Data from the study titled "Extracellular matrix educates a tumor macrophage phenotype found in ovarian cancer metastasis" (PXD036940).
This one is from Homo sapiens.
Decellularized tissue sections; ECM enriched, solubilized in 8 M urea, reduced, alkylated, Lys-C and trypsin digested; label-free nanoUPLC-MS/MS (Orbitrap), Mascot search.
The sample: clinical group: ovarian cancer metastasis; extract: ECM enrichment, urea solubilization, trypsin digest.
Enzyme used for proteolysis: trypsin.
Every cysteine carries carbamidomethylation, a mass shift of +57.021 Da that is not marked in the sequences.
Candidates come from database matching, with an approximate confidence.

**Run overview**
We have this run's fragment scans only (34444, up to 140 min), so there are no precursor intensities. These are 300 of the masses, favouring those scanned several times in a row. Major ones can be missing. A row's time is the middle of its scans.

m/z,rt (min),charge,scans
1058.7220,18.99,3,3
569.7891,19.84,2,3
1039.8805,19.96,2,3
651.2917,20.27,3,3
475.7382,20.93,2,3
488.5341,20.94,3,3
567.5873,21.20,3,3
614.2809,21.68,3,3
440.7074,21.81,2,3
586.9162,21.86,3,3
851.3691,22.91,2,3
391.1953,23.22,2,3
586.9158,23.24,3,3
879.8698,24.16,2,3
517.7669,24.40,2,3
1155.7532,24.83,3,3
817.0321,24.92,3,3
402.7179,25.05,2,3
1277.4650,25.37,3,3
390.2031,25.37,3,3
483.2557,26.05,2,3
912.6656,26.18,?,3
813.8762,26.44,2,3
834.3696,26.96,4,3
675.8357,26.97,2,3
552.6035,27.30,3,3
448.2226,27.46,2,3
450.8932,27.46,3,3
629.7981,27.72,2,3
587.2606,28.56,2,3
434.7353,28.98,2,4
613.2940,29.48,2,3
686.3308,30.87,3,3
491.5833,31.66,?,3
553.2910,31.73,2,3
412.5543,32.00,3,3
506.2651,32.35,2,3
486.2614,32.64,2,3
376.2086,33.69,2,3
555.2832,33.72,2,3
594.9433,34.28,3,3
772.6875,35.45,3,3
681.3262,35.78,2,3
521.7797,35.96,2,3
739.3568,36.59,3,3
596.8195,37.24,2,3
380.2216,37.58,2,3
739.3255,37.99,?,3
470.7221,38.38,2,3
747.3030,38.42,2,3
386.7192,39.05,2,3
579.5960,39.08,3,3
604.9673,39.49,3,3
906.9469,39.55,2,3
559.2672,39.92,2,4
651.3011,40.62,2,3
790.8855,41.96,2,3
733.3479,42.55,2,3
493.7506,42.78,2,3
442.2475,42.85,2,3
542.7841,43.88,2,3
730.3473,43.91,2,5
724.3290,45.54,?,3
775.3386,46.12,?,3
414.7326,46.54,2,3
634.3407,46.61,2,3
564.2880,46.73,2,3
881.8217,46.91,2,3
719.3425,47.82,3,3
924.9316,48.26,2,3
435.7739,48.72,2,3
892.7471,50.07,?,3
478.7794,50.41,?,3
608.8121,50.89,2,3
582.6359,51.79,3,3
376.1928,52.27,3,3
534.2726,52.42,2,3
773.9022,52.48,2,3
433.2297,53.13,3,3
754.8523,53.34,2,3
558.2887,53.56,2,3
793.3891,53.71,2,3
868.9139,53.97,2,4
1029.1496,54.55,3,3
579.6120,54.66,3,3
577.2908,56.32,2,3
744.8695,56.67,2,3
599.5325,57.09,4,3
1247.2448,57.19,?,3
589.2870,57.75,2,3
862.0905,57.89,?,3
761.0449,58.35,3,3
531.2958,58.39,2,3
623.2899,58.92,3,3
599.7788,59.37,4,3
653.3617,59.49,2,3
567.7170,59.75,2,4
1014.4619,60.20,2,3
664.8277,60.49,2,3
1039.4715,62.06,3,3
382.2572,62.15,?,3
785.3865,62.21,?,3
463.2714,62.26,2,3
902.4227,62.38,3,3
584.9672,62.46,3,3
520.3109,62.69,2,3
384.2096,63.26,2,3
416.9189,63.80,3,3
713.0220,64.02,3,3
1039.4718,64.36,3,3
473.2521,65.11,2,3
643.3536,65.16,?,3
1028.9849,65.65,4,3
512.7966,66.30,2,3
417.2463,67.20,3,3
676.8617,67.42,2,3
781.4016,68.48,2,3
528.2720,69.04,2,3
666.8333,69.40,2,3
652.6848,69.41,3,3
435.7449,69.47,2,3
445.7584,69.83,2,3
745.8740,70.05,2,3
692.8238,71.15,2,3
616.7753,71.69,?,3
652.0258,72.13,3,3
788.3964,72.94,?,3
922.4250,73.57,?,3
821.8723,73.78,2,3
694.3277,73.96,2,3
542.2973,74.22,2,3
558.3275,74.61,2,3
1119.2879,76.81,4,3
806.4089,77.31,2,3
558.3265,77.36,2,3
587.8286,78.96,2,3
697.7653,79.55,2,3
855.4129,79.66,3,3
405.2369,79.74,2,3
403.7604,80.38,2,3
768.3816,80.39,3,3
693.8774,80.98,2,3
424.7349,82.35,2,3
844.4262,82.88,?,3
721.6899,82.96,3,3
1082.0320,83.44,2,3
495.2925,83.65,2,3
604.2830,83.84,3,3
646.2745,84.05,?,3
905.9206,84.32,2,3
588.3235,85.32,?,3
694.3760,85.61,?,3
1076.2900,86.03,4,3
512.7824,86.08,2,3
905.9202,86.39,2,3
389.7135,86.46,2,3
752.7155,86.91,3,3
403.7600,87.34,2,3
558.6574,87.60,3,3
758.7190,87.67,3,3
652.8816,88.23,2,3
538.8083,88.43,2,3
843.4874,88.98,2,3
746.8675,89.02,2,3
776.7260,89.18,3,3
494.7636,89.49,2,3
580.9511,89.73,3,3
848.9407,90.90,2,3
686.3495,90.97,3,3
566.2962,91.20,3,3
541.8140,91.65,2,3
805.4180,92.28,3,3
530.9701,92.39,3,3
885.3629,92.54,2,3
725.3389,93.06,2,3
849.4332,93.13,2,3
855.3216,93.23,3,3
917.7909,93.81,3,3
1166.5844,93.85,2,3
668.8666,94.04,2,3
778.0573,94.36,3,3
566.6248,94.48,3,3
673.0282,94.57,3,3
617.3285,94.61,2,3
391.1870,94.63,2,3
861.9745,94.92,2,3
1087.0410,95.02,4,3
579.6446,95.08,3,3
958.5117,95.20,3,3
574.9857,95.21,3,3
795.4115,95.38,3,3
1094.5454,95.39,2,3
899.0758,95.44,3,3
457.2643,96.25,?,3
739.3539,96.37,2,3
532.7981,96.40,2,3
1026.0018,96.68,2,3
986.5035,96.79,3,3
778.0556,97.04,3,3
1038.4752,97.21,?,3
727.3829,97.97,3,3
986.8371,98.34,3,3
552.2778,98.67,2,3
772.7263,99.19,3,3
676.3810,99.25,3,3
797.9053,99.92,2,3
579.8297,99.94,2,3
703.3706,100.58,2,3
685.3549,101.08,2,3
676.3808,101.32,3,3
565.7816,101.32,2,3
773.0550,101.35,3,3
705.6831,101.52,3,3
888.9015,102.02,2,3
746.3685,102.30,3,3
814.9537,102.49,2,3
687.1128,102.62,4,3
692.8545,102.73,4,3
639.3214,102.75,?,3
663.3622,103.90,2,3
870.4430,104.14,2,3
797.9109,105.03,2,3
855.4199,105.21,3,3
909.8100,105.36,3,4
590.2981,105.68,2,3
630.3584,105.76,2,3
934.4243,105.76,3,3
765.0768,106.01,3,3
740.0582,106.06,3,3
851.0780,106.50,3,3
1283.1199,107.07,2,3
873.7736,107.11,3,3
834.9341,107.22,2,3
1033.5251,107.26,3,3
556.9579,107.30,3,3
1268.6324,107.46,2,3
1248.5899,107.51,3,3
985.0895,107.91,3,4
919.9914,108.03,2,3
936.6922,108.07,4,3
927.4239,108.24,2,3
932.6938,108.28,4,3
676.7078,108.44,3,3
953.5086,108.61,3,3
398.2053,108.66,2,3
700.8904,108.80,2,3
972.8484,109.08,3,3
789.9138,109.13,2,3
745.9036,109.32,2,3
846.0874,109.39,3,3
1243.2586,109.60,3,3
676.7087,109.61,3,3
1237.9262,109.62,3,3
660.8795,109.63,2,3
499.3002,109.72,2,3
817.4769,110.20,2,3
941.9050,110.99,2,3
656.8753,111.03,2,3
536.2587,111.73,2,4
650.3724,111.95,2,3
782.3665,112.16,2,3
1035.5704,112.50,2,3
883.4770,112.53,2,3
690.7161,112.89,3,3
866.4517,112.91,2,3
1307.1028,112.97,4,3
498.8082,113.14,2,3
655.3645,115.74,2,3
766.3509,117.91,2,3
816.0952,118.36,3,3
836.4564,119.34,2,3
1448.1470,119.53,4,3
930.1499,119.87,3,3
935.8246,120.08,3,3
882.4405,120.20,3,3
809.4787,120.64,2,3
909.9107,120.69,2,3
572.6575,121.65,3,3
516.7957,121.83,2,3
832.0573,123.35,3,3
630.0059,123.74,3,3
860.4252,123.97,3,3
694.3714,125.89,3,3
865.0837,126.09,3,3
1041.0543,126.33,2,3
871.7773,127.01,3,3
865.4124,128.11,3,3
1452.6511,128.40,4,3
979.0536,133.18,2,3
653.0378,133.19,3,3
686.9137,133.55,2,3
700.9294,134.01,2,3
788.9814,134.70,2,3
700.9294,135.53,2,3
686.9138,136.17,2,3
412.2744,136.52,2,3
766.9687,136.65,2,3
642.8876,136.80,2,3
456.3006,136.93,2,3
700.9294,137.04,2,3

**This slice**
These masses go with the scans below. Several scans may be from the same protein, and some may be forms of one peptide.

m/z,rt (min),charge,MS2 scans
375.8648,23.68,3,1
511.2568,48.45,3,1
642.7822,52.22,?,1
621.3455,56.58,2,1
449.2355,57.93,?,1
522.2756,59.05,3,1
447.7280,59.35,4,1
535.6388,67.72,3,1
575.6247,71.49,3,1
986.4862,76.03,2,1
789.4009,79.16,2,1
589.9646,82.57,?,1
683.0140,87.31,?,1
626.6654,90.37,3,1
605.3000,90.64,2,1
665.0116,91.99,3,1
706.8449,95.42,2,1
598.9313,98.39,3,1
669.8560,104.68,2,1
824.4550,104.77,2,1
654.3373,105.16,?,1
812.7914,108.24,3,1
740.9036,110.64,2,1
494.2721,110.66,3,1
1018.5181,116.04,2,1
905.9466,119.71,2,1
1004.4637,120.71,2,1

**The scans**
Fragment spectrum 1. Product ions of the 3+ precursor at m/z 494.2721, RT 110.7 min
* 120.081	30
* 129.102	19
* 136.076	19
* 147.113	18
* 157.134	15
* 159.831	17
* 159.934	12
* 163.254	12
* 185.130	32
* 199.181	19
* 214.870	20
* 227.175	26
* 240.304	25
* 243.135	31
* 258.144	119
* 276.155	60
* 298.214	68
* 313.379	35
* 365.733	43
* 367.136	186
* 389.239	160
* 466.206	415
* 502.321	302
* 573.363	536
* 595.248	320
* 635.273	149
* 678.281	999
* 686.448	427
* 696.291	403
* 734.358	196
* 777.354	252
Suggested sequence: (carb)-EGHVETVLALLEK
Conf.: probable, 90%
Source protein: Ankyrin-1 (ANK1, P16157)
Fragment ions: 129.102 = y1-H2O; 147.113 = y1; 157.134 = internal LA-CO; 185.130 = internal LA; 199.181 = internal LL-CO; 227.175 = internal LL; 243.135 = internal LE; 258.144 = y2-H2O; 276.155 = y2; 298.214 = internal LAL; 367.136 = b3; 389.239 = y3; 466.206 = b4; 502.321 = y4; 573.363 = y5; 595.248 = b5; 678.281 = b6-H2O; 686.448 = y6; 696.291 = b6; 777.354 = b7-H2O

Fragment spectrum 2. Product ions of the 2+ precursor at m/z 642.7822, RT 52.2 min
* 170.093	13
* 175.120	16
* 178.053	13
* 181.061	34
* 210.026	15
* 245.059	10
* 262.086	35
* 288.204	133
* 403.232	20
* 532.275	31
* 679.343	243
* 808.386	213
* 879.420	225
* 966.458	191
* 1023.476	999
Suggested sequence: NM(ox)GSAEFEDIR
Conf.: confident, 99%
Source protein: Collagen alpha-6(VI) chain (COL6A6, A6NMZ7)
Fragment ions: 175.120 = y1; 245.059 = b2-NH3; 262.086 = b2; 288.204 = y2; 403.232 = y3; 532.275 = y4; 679.343 = y5; 808.386 = y6; 879.420 = y7; 966.458 = y8; 1023.476 = y9

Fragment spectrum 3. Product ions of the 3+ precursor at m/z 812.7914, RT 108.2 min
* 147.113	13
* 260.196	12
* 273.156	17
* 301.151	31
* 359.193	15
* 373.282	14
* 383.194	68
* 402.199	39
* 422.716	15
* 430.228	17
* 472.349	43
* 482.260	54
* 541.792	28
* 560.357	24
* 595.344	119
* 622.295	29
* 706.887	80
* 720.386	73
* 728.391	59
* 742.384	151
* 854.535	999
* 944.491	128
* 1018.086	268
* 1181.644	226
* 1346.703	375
Suggested sequence: (carb)-SGLTPLHLVAQEGHVPVADVLIK
Conf.: unlikely, 35%
Source protein: Ankyrin-1 (ANK1, P16157), if the peptide is right
Fragment ions: 147.113 = y1; 260.196 = y2; 273.156 = a3; 301.151 = b3; 373.282 = y3; 383.194 = internal PVAD; 402.199 = b4; 472.349 = y4; 482.260 = internal PVADV; 560.357 = internal PLHLV; 595.344 = internal PVADVL; 742.384 = b14^2; 854.535 = y8; 1018.086 = y19^2; 1346.703 = b13

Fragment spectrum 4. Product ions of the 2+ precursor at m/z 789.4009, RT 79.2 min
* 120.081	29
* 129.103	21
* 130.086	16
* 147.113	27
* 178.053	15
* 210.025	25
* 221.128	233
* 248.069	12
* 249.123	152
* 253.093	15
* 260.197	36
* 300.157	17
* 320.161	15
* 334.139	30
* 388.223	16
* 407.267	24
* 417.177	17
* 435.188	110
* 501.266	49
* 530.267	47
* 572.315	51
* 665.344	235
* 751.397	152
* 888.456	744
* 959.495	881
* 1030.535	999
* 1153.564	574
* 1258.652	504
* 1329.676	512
Suggested sequence: TFADLAAHN(deam)QTFLK
Conf.: possible, 55%
Next best: TFADLAAHNQ(deam)TFLK, possible, 40%
Source protein: Collagen alpha-6(VI) chain (COL6A6, A6NMZ7)
Fragment ions, taking the likeliest candidate: 120.081 = immonium F; 129.103 = y1-H2O; 130.086 = y1-NH3; 147.113 = y1; 221.128 = a2; 249.123 = b2; 253.093 = internal HN(deam); 260.197 = y2; 300.157 = internal ADL; 320.161 = b3; 334.139 = internal FAD; 407.267 = y3; 417.177 = b4-H2O; 435.188 = b4; 530.267 = b5-H2O; 572.315 = y10^2; 665.344 = y12^2; 751.397 = y6; 888.456 = y7; 959.495 = y8; 1030.535 = y9; 1258.652 = y11; 1329.676 = y12

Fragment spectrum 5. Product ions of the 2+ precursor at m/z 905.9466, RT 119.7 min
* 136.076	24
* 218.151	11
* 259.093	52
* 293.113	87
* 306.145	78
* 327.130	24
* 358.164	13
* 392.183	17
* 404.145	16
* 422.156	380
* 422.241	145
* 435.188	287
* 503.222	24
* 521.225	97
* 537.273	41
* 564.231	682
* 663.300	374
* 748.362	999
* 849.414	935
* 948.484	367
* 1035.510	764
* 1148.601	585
Suggested sequence: (carb)-VYEEVLSVTPNDGFAK
Conf.: probable, 90%
Source protein: Aspartyl/asparaginyl beta-hydroxylase (ASPH, Q12797)
Fragment ions: 136.076 = immonium Y; 218.151 = y2; 259.093 = internal EE; 293.113 = internal YE; 306.145 = b2; 327.130 = internal PND; 358.164 = internal EEV; 404.145 = internal YEE-H2O; 422.156 = internal YEE; 422.241 = y4; 435.188 = b3; 521.225 = internal YEEV; 537.273 = y5; 564.231 = b4; 663.300 = b5; 748.362 = y7; 849.414 = y8; 948.484 = y9; 1035.510 = y10; 1148.601 = y11

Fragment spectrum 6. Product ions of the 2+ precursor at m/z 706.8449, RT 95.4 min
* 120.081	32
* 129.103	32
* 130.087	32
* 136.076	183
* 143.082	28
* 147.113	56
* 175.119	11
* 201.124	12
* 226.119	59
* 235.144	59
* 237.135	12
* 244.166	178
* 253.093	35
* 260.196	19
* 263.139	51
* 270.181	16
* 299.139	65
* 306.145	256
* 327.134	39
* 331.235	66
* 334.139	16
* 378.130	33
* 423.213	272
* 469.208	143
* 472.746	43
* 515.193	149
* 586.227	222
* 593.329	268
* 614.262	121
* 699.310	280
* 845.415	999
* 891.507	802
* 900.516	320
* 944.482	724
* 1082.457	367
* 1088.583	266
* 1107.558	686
Suggested sequence: (carb)-VYYVHDFDALK
Conf.: probable, 85%
Source protein: Collagen alpha-6(VI) chain (COL6A6, A6NMZ7)
Fragment ions: 120.081 = immonium F; 129.103 = y1-H2O; 130.087 = y1-NH3; 136.076 = immonium Y; 143.082 = b1; 147.113 = y1; 235.144 = internal YV-CO; 237.135 = internal VH; 253.093 = internal HD; 260.196 = y2; 263.139 = internal YV; 299.139 = internal YY-CO; 306.145 = b2; 327.134 = internal YY; 331.235 = y3; 334.139 = internal FDA; 378.130 = internal DFD; 423.213 = y7^2; 469.208 = b3; 472.746 = y8^2; 515.193 = internal HDFD; 593.329 = y5; 845.415 = y7; 944.482 = y8; 1082.457 = b8; 1107.558 = y9

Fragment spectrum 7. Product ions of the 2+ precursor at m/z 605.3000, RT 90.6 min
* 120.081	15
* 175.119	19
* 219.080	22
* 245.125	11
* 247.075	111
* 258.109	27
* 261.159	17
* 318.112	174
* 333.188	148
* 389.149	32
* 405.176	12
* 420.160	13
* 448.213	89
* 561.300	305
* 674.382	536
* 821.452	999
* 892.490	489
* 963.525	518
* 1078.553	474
Suggested sequence: MDAAFLLDASR
Conf.: confident, 99%
Source protein: Collagen alpha-6(VI) chain (COL6A6, A6NMZ7)
Fragment ions: 120.081 = immonium F; 175.119 = y1; 219.080 = a2; 245.125 = y2-NH3; 247.075 = b2; 258.109 = internal DAA; 261.159 = internal FL; 318.112 = b3; 333.188 = y3; 389.149 = b4; 405.176 = internal DAAF; 448.213 = y4; 561.300 = y5; 674.382 = y6; 821.452 = y7; 892.490 = y8; 963.525 = y9; 1078.553 = y10

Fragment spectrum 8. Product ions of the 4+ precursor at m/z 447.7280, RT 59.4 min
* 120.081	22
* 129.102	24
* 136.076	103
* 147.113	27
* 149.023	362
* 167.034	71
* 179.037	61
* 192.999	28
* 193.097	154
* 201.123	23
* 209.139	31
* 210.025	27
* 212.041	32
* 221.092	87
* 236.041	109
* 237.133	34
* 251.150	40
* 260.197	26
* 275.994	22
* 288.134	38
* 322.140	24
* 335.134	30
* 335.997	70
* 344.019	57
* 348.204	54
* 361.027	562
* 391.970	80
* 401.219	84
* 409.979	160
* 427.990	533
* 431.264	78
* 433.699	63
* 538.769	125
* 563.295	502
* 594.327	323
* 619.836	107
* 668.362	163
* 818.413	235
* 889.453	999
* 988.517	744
Suggested sequence: MGYTPLHVASHYGNIK
Conf.: confident, 99%
Source protein: Ankyrin-1 (ANK1, P16157)
Fragment ions: 129.102 = y1-H2O; 136.076 = immonium Y; 147.113 = y1; 193.097 = internal GY-CO; 209.139 = internal HV-CO; 221.092 = internal GY; 237.133 = internal HV; 251.150 = internal LH; 260.197 = y2; 322.140 = internal GYT; 335.134 = internal YGN; 348.204 = internal PLH; 431.264 = y4; 563.295 = y10^2; 594.327 = y5; 619.836 = y11^2; 668.362 = y12^2; 818.413 = y7; 889.453 = y8; 988.517 = y9

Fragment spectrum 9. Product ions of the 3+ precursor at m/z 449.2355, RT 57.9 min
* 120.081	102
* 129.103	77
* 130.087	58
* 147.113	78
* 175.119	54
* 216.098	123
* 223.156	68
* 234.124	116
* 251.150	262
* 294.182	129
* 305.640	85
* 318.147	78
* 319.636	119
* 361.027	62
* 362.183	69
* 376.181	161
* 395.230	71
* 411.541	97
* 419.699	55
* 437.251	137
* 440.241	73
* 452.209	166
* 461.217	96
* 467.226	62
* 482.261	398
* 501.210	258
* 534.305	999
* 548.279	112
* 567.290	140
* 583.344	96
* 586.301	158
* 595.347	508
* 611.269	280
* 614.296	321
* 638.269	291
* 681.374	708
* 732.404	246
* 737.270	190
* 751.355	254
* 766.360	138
Suggested sequence: LHSEFHLSTFK
Conf.: confident, 99%
Source protein: Collagen alpha-6(VI) chain (COL6A6, A6NMZ7)
Fragment ions: 120.081 = immonium F; 129.103 = y1-H2O; 130.087 = y1-NH3; 147.113 = y1; 223.156 = a2; 251.150 = b2; 294.182 = y2; 376.181 = b6^2; 395.230 = y3; 411.541 = y10^3; 440.241 = y7^2; 467.226 = b4; 482.261 = y4; 501.210 = internal HSEF; 548.279 = y9^2; 586.301 = a5; 595.347 = y5; 614.296 = b5; 732.404 = y6; 751.355 = b6

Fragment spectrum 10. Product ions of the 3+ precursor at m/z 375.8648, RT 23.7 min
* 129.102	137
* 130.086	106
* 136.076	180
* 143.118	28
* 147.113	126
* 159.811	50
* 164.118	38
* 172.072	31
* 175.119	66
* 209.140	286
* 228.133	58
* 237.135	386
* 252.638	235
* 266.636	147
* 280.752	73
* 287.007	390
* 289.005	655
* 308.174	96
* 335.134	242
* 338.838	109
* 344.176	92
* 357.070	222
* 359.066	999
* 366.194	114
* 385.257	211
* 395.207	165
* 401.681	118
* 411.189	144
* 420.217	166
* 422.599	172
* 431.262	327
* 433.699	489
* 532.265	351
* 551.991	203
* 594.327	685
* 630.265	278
Relative to scan 8, the neutral mass is about 662.31 Da lighter. Recurring here: scan 8's y1, y4 and y5.
Suggested sequence: HVASHYGNIK
Conf.: confident, 99%
Source protein: Ankyrin-1 (ANK1, P16157)
Fragment ions: 129.102 = y1-H2O; 130.086 = y1-NH3; 136.076 = immonium Y; 147.113 = y1; 172.072 = internal GN; 209.140 = a2; 228.133 = internal NI; 237.135 = b2; 266.636 = b5^2; 308.174 = b3; 335.134 = internal YGN; 366.194 = y6^2; 395.207 = b4; 431.262 = y4; 433.699 = b8^2; 532.265 = b5; 594.327 = y5

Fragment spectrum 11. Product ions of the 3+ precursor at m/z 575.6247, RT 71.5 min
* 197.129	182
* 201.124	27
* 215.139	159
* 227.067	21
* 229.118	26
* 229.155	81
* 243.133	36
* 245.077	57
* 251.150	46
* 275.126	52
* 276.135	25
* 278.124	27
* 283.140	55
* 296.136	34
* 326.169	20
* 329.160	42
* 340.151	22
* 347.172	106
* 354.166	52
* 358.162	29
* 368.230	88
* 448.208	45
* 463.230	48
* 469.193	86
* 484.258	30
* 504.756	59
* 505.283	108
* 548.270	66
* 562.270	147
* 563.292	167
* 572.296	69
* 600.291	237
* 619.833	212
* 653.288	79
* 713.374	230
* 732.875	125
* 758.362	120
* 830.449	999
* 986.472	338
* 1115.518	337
Suggested sequence: ELEDLASHPLDHHLV
Conf.: confident, 99%
Source protein: Collagen alpha-6(VI) chain (COL6A6, A6NMZ7)
Fragment ions: 201.124 = internal DL-CO; 215.139 = a2; 227.067 = internal ED-H2O; 229.118 = internal DL; 243.133 = b2; 245.077 = internal ED; 251.150 = internal HL; 275.126 = internal HH; 278.124 = internal ASH-H2O; 296.136 = internal ASH; 326.169 = internal PLD; 340.151 = internal LED-H2O; 354.166 = b3-H2O; 358.162 = internal LED; 368.230 = y3; 448.208 = b8^2; 463.230 = internal HPLD; 469.193 = b4-H2O; 484.258 = y8^2; 505.283 = y4; 563.292 = y10^2; 600.291 = b5; 619.833 = y11^2; 713.374 = internal PLDHHL; 732.875 = y13-H2O^2; 758.362 = b7; 830.449 = y7

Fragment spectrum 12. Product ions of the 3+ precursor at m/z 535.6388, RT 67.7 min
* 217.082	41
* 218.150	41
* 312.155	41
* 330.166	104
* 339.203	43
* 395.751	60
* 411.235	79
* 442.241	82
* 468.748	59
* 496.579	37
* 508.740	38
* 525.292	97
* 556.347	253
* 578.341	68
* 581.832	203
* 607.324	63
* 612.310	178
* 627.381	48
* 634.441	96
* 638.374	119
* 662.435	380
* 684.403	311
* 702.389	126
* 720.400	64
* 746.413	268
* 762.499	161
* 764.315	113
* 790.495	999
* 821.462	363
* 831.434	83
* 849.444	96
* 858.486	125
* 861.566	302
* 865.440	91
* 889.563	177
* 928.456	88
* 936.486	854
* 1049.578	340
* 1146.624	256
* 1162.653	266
Suggested sequence: ISEILLDHGAPIQAK
Conf.: confident, 99%
Source protein: Ankyrin-1 (ANK1, P16157)
Fragment ions: 217.082 = internal SE; 218.150 = y2; 312.155 = b3-H2O; 330.166 = b3; 339.203 = internal PIQ; 411.235 = y8^2; 468.748 = y9^2; 556.347 = y5; 581.832 = y11^2; 627.381 = y6; 638.374 = y12^2; 684.403 = y7; 746.413 = y14^2; 821.462 = y8; 936.486 = y9; 1146.624 = b11; 1162.653 = y11

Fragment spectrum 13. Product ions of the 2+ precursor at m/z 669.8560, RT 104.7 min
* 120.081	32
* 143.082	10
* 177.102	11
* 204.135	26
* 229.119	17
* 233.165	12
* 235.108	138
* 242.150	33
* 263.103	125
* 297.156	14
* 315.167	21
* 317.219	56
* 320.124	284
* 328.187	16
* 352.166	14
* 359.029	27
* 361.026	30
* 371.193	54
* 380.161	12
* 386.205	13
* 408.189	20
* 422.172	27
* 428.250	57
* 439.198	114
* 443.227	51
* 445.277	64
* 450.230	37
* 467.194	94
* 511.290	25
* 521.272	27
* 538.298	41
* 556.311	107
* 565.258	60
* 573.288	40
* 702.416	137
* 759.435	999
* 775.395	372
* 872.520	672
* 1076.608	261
Suggested sequence: N(deam)FGFIGGSLQIGK
Conf.: confident, 98%
Source protein: Collagen alpha-6(VI) chain (COL6A6, A6NMZ7)
Fragment ions: 120.081 = immonium F; 204.135 = y2; 235.108 = a2; 242.150 = internal LQ; 263.103 = b2; 315.167 = internal IGGS; 317.219 = y3; 320.124 = b3; 352.166 = internal FGF; 386.205 = internal GSLQ; 428.250 = y4-NH3; 439.198 = a4; 445.277 = y4; 467.194 = b4; 702.416 = y7; 759.435 = y8; 872.520 = y9; 1076.608 = y11

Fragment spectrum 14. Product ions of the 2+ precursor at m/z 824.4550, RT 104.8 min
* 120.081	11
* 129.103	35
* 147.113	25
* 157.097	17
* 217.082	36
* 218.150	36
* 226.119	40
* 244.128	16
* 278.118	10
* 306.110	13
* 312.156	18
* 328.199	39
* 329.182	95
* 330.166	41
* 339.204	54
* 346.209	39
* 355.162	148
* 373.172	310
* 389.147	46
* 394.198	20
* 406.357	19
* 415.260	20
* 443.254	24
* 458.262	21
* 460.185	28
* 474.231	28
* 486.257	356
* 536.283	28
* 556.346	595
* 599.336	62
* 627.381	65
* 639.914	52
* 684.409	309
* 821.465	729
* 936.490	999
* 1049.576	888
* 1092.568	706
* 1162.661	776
Relative to scan 12, the neutral mass is about 43.00 Da heavier. Shared peaks include that scan's y2, y5, y6, y7, y8, y9 and y11. Moved by the same mass: that scan's b3 to 373.172.
Suggested sequence: (carb)-ISEILLDHGAPIQAK
Conf.: probable, 90%
Source protein: Ankyrin-1 (ANK1, P16157)
Fragment ions: 129.103 = a1; 147.113 = y1; 157.097 = b1; 217.082 = internal SE; 218.150 = y2; 226.119 = b2-H2O; 244.128 = b2; 312.156 = internal SEI-H2O; 328.199 = y3-H2O; 329.182 = y3-NH3; 330.166 = internal SEI; 339.204 = internal PIQ; 346.209 = y3; 355.162 = b3-H2O; 373.172 = b3; 443.254 = internal SEIL; 458.262 = a4; 486.257 = b4; 556.346 = y5; 599.336 = b5; 627.381 = y6; 684.409 = y7; 821.465 = y8; 936.490 = y9; 1049.576 = y10; 1092.568 = b10; 1162.661 = y11

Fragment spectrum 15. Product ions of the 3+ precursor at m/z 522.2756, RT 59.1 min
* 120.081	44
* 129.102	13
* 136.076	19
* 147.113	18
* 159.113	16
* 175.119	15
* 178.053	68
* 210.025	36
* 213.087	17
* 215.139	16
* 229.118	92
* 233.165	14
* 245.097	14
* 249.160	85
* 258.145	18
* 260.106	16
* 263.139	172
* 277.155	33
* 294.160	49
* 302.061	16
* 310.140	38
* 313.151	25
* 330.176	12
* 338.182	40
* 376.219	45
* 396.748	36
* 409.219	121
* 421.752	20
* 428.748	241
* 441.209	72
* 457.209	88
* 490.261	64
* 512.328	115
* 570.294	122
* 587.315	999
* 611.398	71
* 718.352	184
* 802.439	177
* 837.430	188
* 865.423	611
Suggested sequence: LSHAPPDFLPNTQK
Conf.: confident, 99%
Source protein: Collagen alpha-6(VI) chain (COL6A6, A6NMZ7)
Fragment ions: 120.081 = immonium F; 129.102 = y1-H2O; 147.113 = y1; 213.087 = internal PD; 258.145 = y2-NH3; 294.160 = y5^2; 310.140 = internal PPD; 313.151 = internal PNT; 338.182 = b3; 376.219 = y3; 409.219 = b4; 441.209 = internal PNTQ; 457.209 = internal PPDF; 490.261 = y4; 570.294 = internal PPDFL; 587.315 = y5; 718.352 = b7; 837.430 = a8; 865.423 = b8

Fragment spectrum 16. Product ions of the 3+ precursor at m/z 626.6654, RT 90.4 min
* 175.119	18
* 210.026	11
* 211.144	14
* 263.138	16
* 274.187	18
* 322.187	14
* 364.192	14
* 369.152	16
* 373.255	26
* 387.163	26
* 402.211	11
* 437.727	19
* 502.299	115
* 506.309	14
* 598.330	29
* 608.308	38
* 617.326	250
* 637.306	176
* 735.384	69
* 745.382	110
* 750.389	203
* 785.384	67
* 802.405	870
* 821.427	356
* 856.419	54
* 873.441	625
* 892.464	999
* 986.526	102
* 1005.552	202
Suggested sequence: (carb)-GNTALHIAALAGQDEVVR
Conf.: probable, 85%
Source protein: Ankyrin-1 (ANK1, P16157)
Fragment ions: 175.119 = y1; 274.187 = y2; 322.187 = internal ALH; 364.192 = y6-H2O^2; 369.152 = b4-H2O; 373.255 = y3; 387.163 = b4; 402.211 = b8-H2O^2; 437.727 = b9-H2O^2; 502.299 = y4; 617.326 = y5; 637.306 = b6; 745.382 = y6; 750.389 = b7; 785.384 = y7-NH3; 802.405 = y7; 821.427 = b8; 856.419 = y8-NH3; 873.441 = y8; 892.464 = b9; 986.526 = y9; 1005.552 = b10

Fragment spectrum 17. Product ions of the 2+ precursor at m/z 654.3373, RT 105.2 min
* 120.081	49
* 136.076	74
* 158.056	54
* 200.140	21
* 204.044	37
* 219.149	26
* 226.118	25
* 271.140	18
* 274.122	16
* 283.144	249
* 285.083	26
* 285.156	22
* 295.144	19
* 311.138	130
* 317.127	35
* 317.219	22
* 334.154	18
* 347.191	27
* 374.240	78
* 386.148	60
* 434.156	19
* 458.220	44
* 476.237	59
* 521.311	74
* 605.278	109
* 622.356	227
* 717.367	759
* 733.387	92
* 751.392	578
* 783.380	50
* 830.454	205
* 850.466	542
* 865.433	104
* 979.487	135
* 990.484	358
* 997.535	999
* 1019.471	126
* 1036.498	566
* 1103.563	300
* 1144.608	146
Suggested sequence: YFFVETFGGLK
Conf.: confident, 99%
Source protein: Collagen alpha-6(VI) chain (COL6A6, A6NMZ7)
Fragment ions: 120.081 = immonium F; 136.076 = immonium Y; 283.144 = a2; 295.144 = internal FF; 311.138 = b2; 317.219 = y3; 374.240 = y4; 521.311 = y5; 622.356 = y6; 733.387 = y7-H2O; 751.392 = y7; 850.466 = y8; 997.535 = y9; 1144.608 = y10

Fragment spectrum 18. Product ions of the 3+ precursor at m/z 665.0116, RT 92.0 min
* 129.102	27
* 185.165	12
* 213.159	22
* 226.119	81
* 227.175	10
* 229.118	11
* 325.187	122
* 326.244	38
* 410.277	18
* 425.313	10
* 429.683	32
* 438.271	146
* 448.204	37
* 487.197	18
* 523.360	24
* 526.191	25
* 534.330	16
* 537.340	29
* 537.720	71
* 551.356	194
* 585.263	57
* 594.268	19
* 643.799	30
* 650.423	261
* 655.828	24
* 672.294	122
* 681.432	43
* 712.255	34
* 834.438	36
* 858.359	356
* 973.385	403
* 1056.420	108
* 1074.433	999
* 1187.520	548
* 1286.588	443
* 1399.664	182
Suggested sequence: GVPQVLIVITDGESHDADK
Conf.: confident, 99%
Source protein: Collagen alpha-6(VI) chain (COL6A6, A6NMZ7)
Fragment ions: 129.102 = a2; 185.165 = internal VL-CO; 213.159 = internal VL; 226.119 = internal PQ; 227.175 = internal LI; 325.187 = internal VPQ; 326.244 = internal VLI; 425.313 = internal VLIV; 429.683 = y8^2; 438.271 = internal PQVL; 448.204 = y4; 487.197 = y9^2; 537.720 = y10^2; 551.356 = internal PQVLI; 585.263 = y5; 594.268 = y11^2; 643.799 = y12^2; 650.423 = internal PQVLIV; 672.294 = y6; 858.359 = y8; 973.385 = y9; 1056.420 = y10-H2O; 1074.433 = y10; 1187.520 = y11; 1286.588 = y12; 1399.664 = y13

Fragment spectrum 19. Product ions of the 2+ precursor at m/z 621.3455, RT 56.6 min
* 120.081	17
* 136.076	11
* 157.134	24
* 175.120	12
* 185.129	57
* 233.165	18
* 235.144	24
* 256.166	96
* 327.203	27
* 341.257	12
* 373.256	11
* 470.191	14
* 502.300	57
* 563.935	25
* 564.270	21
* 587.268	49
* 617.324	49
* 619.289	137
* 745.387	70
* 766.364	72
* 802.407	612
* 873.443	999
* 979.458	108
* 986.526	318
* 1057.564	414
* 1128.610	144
Compared with scan 16, this peptide measures about 636.30 Da lighter. The peaks in common include scan 16's y1, y3, y4, y5, y6, y7, y8 and y9. Moved by the same mass: that scan's b8 to 185.129 (b2 here), b9 to 256.166 (b3 here).
Suggested sequence: IAALAGQDEVVR
Conf.: confident, 99%
Source protein: Ankyrin-1 (ANK1, P16157)
Fragment ions: 157.134 = a2; 175.120 = y1; 185.129 = b2; 256.166 = b3; 327.203 = internal AALA; 373.256 = y3; 502.300 = y4; 617.324 = y5; 745.387 = y6; 802.407 = y7; 873.443 = y8; 986.526 = y9; 1057.564 = y10; 1128.610 = y11

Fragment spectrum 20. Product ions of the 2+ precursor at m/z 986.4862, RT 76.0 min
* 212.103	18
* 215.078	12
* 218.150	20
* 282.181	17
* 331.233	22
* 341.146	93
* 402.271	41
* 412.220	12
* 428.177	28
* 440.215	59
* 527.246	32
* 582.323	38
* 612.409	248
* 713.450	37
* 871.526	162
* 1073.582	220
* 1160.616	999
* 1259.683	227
Suggested sequence: (carb)-NGASPNEVSSDGTTPLAIAK
Conf.: probable, 85%
Source protein: Ankyrin-1 (ANK1, P16157)
Fragment ions: 212.103 = internal PN; 215.078 = b2; 218.150 = y2; 282.181 = internal PLA; 331.233 = y3; 341.146 = internal PNE; 402.271 = y4; 428.177 = internal SPNE; 440.215 = internal PNEV; 527.246 = internal PNEVS; 612.409 = y6; 713.450 = y7; 871.526 = y9; 1073.582 = y11; 1160.616 = y12; 1259.683 = y13

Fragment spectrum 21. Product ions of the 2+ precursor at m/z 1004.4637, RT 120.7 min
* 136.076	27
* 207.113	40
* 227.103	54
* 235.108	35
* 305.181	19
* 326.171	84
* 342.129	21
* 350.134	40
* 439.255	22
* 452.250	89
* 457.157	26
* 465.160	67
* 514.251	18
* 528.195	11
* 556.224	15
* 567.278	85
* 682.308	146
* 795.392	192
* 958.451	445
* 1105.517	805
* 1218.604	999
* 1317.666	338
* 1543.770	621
Suggested sequence: YADDPEVLFYLDDFGTK
Conf.: confident, 99%
Source protein: Collagen alpha-6(VI) chain (COL6A6, A6NMZ7)
Fragment ions: 136.076 = immonium Y; 207.113 = a2; 227.103 = internal PE; 235.108 = b2; 305.181 = y3; 326.171 = internal PEV; 342.129 = internal DPE; 350.134 = b3; 439.255 = internal PEVL; 452.250 = y4; 457.157 = internal DDPE; 465.160 = b4; 567.278 = y5; 682.308 = y6; 795.392 = y7; 958.451 = y8; 1105.517 = y9; 1218.604 = y10; 1317.666 = y11; 1543.770 = y13

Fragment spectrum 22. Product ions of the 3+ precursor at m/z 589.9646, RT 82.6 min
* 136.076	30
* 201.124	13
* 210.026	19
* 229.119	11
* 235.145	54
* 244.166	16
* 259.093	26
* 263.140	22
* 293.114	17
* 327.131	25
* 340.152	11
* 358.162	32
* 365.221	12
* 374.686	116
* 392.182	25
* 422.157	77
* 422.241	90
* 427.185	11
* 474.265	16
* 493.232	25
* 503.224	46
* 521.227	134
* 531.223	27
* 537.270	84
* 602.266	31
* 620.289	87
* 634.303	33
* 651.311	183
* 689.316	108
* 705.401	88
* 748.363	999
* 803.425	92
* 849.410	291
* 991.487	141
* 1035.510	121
Relative to scan 5, the neutral mass is about 43.01 Da lighter. Shared peaks include that scan's y4, y5, y7, y8 and y10. Shifted by that mass: scan 5's b2 to 263.140, b3 to 392.182, b4 to 521.227, b5 to 620.289.
Suggested sequence: VYEEVLSVTPNDGFAK
Conf.: confident, 99%
Source protein: Aspartyl/asparaginyl beta-hydroxylase (ASPH, Q12797)
Fragment ions: 136.076 = immonium Y; 201.124 = y2-NH3; 229.119 = internal EV; 235.145 = a2; 259.093 = internal EE; 263.140 = b2; 293.114 = internal YE; 327.131 = internal PND; 340.152 = internal EEV-H2O; 358.162 = internal EEV; 365.221 = y3; 374.686 = y7^2; 392.182 = b3; 422.157 = internal YEE; 422.241 = y4; 493.232 = a4; 521.227 = b4; 531.223 = internal PNDGF; 537.270 = y5; 620.289 = b5; 651.311 = y6; 748.363 = y7; 849.410 = y8; 1035.510 = y10

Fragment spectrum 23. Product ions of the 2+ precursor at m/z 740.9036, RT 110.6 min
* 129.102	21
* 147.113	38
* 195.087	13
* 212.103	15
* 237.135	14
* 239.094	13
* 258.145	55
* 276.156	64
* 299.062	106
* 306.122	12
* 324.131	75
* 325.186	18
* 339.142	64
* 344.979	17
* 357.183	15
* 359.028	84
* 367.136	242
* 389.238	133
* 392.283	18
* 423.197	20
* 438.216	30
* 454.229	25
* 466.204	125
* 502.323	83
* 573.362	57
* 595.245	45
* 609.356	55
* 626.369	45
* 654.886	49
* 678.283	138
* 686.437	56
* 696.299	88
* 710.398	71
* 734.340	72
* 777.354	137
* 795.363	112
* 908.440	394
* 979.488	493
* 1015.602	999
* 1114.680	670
The same neutral mass as scan 1, at another charge and at about the same time. Shared peaks include that scan's b5, b6, y1, y2, y3, y4, y5 and y6.
Suggested sequence: (carb)-EGHVETVLALLEK
Conf.: probable, 90%
Source protein: Ankyrin-1 (ANK1, P16157)
Fragment ions: 129.102 = y1-H2O; 147.113 = y1; 195.087 = internal GH; 237.135 = internal HV; 258.145 = y2-H2O; 276.156 = y2; 339.142 = a3; 367.136 = b3; 389.238 = y3; 423.197 = internal GHVE; 466.204 = b4; 502.323 = y4; 573.362 = y5; 595.245 = b5; 626.369 = y11^2; 654.886 = y12^2; 678.283 = b6-H2O; 686.437 = y6; 696.299 = b6; 777.354 = b7-H2O; 795.363 = b7; 908.440 = b8; 979.488 = b9; 1015.602 = y9; 1114.680 = y10

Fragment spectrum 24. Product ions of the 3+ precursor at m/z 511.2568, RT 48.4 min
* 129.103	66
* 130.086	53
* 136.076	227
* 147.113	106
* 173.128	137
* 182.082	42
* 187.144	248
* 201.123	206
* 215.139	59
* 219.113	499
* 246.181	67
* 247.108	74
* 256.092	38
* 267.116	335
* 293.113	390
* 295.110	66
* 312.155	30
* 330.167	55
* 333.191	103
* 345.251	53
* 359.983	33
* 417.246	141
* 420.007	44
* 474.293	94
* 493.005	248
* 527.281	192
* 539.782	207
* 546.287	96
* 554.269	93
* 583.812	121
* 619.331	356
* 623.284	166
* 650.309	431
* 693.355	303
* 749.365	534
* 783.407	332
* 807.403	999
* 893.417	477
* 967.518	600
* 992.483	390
Suggested sequence: YMAAQENHLEVVK
Conf.: confident, 99%
Source protein: Ankyrin-1 (ANK1, P16157) (or a close relative)
Fragment ions: 129.103 = y1-H2O; 130.086 = y1-NH3; 136.076 = immonium Y; 147.113 = y1; 173.128 = y3^2; 246.181 = y2; 267.116 = a2; 295.110 = b2; 345.251 = y3; 474.293 = y4; 539.782 = y9-NH3^2; 583.812 = y10^2; 619.331 = y11^2; 967.518 = y8

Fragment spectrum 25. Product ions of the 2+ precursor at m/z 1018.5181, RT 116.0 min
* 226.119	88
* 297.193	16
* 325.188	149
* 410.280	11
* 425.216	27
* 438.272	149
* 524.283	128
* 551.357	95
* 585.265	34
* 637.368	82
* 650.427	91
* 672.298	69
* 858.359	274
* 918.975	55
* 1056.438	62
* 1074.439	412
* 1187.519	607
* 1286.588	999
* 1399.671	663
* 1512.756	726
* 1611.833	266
Relative to scan 18, this peptide measures about 43.01 Da heavier. Shared peaks include scan 18's y5, y6, y8, y10, y11, y12 and y13.
Suggested sequence: (carb)-GVPQVLIVITDGESHDADK
Conf.: possible, 50%
Source protein: Collagen alpha-6(VI) chain (COL6A6, A6NMZ7), if the peptide is right
Fragment ions: 226.119 = internal PQ; 325.188 = internal VPQ; 425.216 = b4; 438.272 = internal PQVL; 524.283 = b5; 551.357 = internal PQVLI; 585.265 = y5; 637.368 = b6; 650.427 = internal PQVLIV; 672.298 = y6; 858.359 = y8; 918.975 = y17^2; 1074.439 = y10; 1187.519 = y11; 1286.588 = y12; 1399.671 = y13; 1512.756 = y14; 1611.833 = y15

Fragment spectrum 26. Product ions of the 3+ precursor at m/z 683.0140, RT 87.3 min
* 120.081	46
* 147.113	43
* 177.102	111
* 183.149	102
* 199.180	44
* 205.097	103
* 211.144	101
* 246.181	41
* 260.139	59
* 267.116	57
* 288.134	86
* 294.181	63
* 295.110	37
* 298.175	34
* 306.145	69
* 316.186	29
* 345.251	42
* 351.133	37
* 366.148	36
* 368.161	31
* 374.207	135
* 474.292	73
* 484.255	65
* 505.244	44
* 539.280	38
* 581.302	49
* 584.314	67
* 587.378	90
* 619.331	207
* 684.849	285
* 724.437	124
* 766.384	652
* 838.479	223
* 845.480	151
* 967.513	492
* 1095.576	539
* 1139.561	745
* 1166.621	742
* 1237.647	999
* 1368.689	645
Compared with scan 24, the neutral mass is about 515.27 Da heavier. The peaks in common include scan 24's y1, y2, y3, y4, y8 and y11^2.
Suggested sequence: GFTPLYMAAQENHLEVVK
Conf.: confident, 99%
Source protein: Ankyrin-1 (ANK1, P16157) (or a close relative)
Fragment ions: 120.081 = immonium F; 147.113 = y1; 177.102 = a2; 183.149 = internal PL-CO; 205.097 = b2; 211.144 = internal PL; 246.181 = y2; 267.116 = internal YM-CO; 288.134 = b3-H2O; 295.110 = internal YM; 306.145 = b3; 345.251 = y3; 366.148 = internal YMA; 374.207 = internal PLY; 474.292 = y4; 484.255 = y8^2; 539.280 = y9-H2O^2; 581.302 = y15^3; 587.378 = y5; 619.331 = y11^2; 684.849 = y12^2; 724.437 = y6; 766.384 = y13^2; 838.479 = y7; 967.513 = y8; 1095.576 = y9; 1166.621 = y10; 1237.647 = y11; 1368.689 = y12

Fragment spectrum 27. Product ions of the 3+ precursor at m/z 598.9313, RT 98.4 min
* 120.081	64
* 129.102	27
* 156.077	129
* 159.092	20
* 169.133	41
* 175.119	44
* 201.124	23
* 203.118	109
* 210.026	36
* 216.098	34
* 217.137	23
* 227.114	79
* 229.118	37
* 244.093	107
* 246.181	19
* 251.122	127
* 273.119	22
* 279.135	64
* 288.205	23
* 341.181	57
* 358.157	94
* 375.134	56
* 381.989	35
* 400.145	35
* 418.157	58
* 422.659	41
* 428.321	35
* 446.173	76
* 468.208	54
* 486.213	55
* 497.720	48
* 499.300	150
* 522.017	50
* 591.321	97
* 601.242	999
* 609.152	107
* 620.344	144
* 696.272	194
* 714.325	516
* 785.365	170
Suggested sequence: FMSQSDISNAIDQMAH
Conf.: confident, 99%
Source protein: Collagen alpha-6(VI) chain (COL6A6, A6NMZ7)
Fragment ions: 120.081 = immonium F; 156.077 = y1; 201.124 = internal IS; 216.098 = internal SQ; 227.114 = y2; 229.118 = internal DI; 244.093 = internal DQ; 251.122 = a2; 273.119 = internal SNA; 358.157 = y3; 375.134 = internal DQM; 418.157 = internal SQSD; 446.173 = internal DQMA; 486.213 = y4; 601.242 = y5; 696.272 = b6; 714.325 = y6; 785.365 = y7

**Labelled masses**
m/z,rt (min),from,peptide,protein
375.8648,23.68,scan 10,HVASHYGNIK,ANK1
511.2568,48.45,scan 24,YMAAQENHLEVVK,ANK1 (or a close relative)
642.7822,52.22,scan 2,NM(ox)GSAEFEDIR,COL6A6
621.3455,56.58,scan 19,IAALAGQDEVVR,ANK1
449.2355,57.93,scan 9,LHSEFHLSTFK,COL6A6
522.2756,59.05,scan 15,LSHAPPDFLPNTQK,COL6A6
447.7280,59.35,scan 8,MGYTPLHVASHYGNIK,ANK1
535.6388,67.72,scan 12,ISEILLDHGAPIQAK,ANK1
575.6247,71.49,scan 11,ELEDLASHPLDHHLV,COL6A6
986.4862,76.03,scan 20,(carb)-NGASPNEVSSDGTTPLAIAK,ANK1
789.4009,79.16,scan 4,TFADLAAHN(deam)QTFLK (site uncertain),COL6A6
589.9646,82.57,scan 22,VYEEVLSVTPNDGFAK,ASPH
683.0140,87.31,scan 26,GFTPLYMAAQENHLEVVK,ANK1 (or a close relative)
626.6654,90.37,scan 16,(carb)-GNTALHIAALAGQDEVVR,ANK1
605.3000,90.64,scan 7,MDAAFLLDASR,COL6A6
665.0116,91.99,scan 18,GVPQVLIVITDGESHDADK,COL6A6
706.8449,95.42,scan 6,(carb)-VYYVHDFDALK,COL6A6
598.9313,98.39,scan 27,FMSQSDISNAIDQMAH,COL6A6
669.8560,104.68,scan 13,N(deam)FGFIGGSLQIGK,COL6A6
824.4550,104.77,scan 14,(carb)-ISEILLDHGAPIQAK,ANK1
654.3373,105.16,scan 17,YFFVETFGGLK,COL6A6
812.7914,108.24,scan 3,(carb)-SGLTPLHLVAQEGHVPVADVLIK (only a guess),"ANK1, if the peptide is right"
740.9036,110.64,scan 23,(carb)-EGHVETVLALLEK,ANK1
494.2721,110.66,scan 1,(carb)-EGHVETVLALLEK,ANK1
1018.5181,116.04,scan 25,(carb)-GVPQVLIVITDGESHDADK (uncertain),"COL6A6, if the peptide is right"
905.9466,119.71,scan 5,(carb)-VYEEVLSVTPNDGFAK,ASPH
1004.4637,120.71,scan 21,YADDPEVLFYLDDFGTK,COL6A6

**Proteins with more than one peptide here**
- Scans 1, 8, 10, 12, 14, 16, 19, 20, 23, 24 and 26: 9 peptides of Ankyrin-1 (ANK1, P16157). These scans cover residues 78-95, 111-128, 287-301, 513-525, 700-715 and 756-775 of its 1881 residues. 2 of the peptides could also come from a close relative. Scan 3 may belong here too.
- Scans 2, 4, 6, 7, 9, 11, 13, 15, 17, 18, 21 and 27: 12 peptides of Collagen alpha-6(VI) chain (COL6A6, A6NMZ7). These scans cover residues 75-85, 97-109, 392-405, 590-600, 679-694, 853-869, 910-928, 966-976, 1964-1985, 2013-2026 and 2128-2142 of its 2263 residues. Scan 25 may belong here too.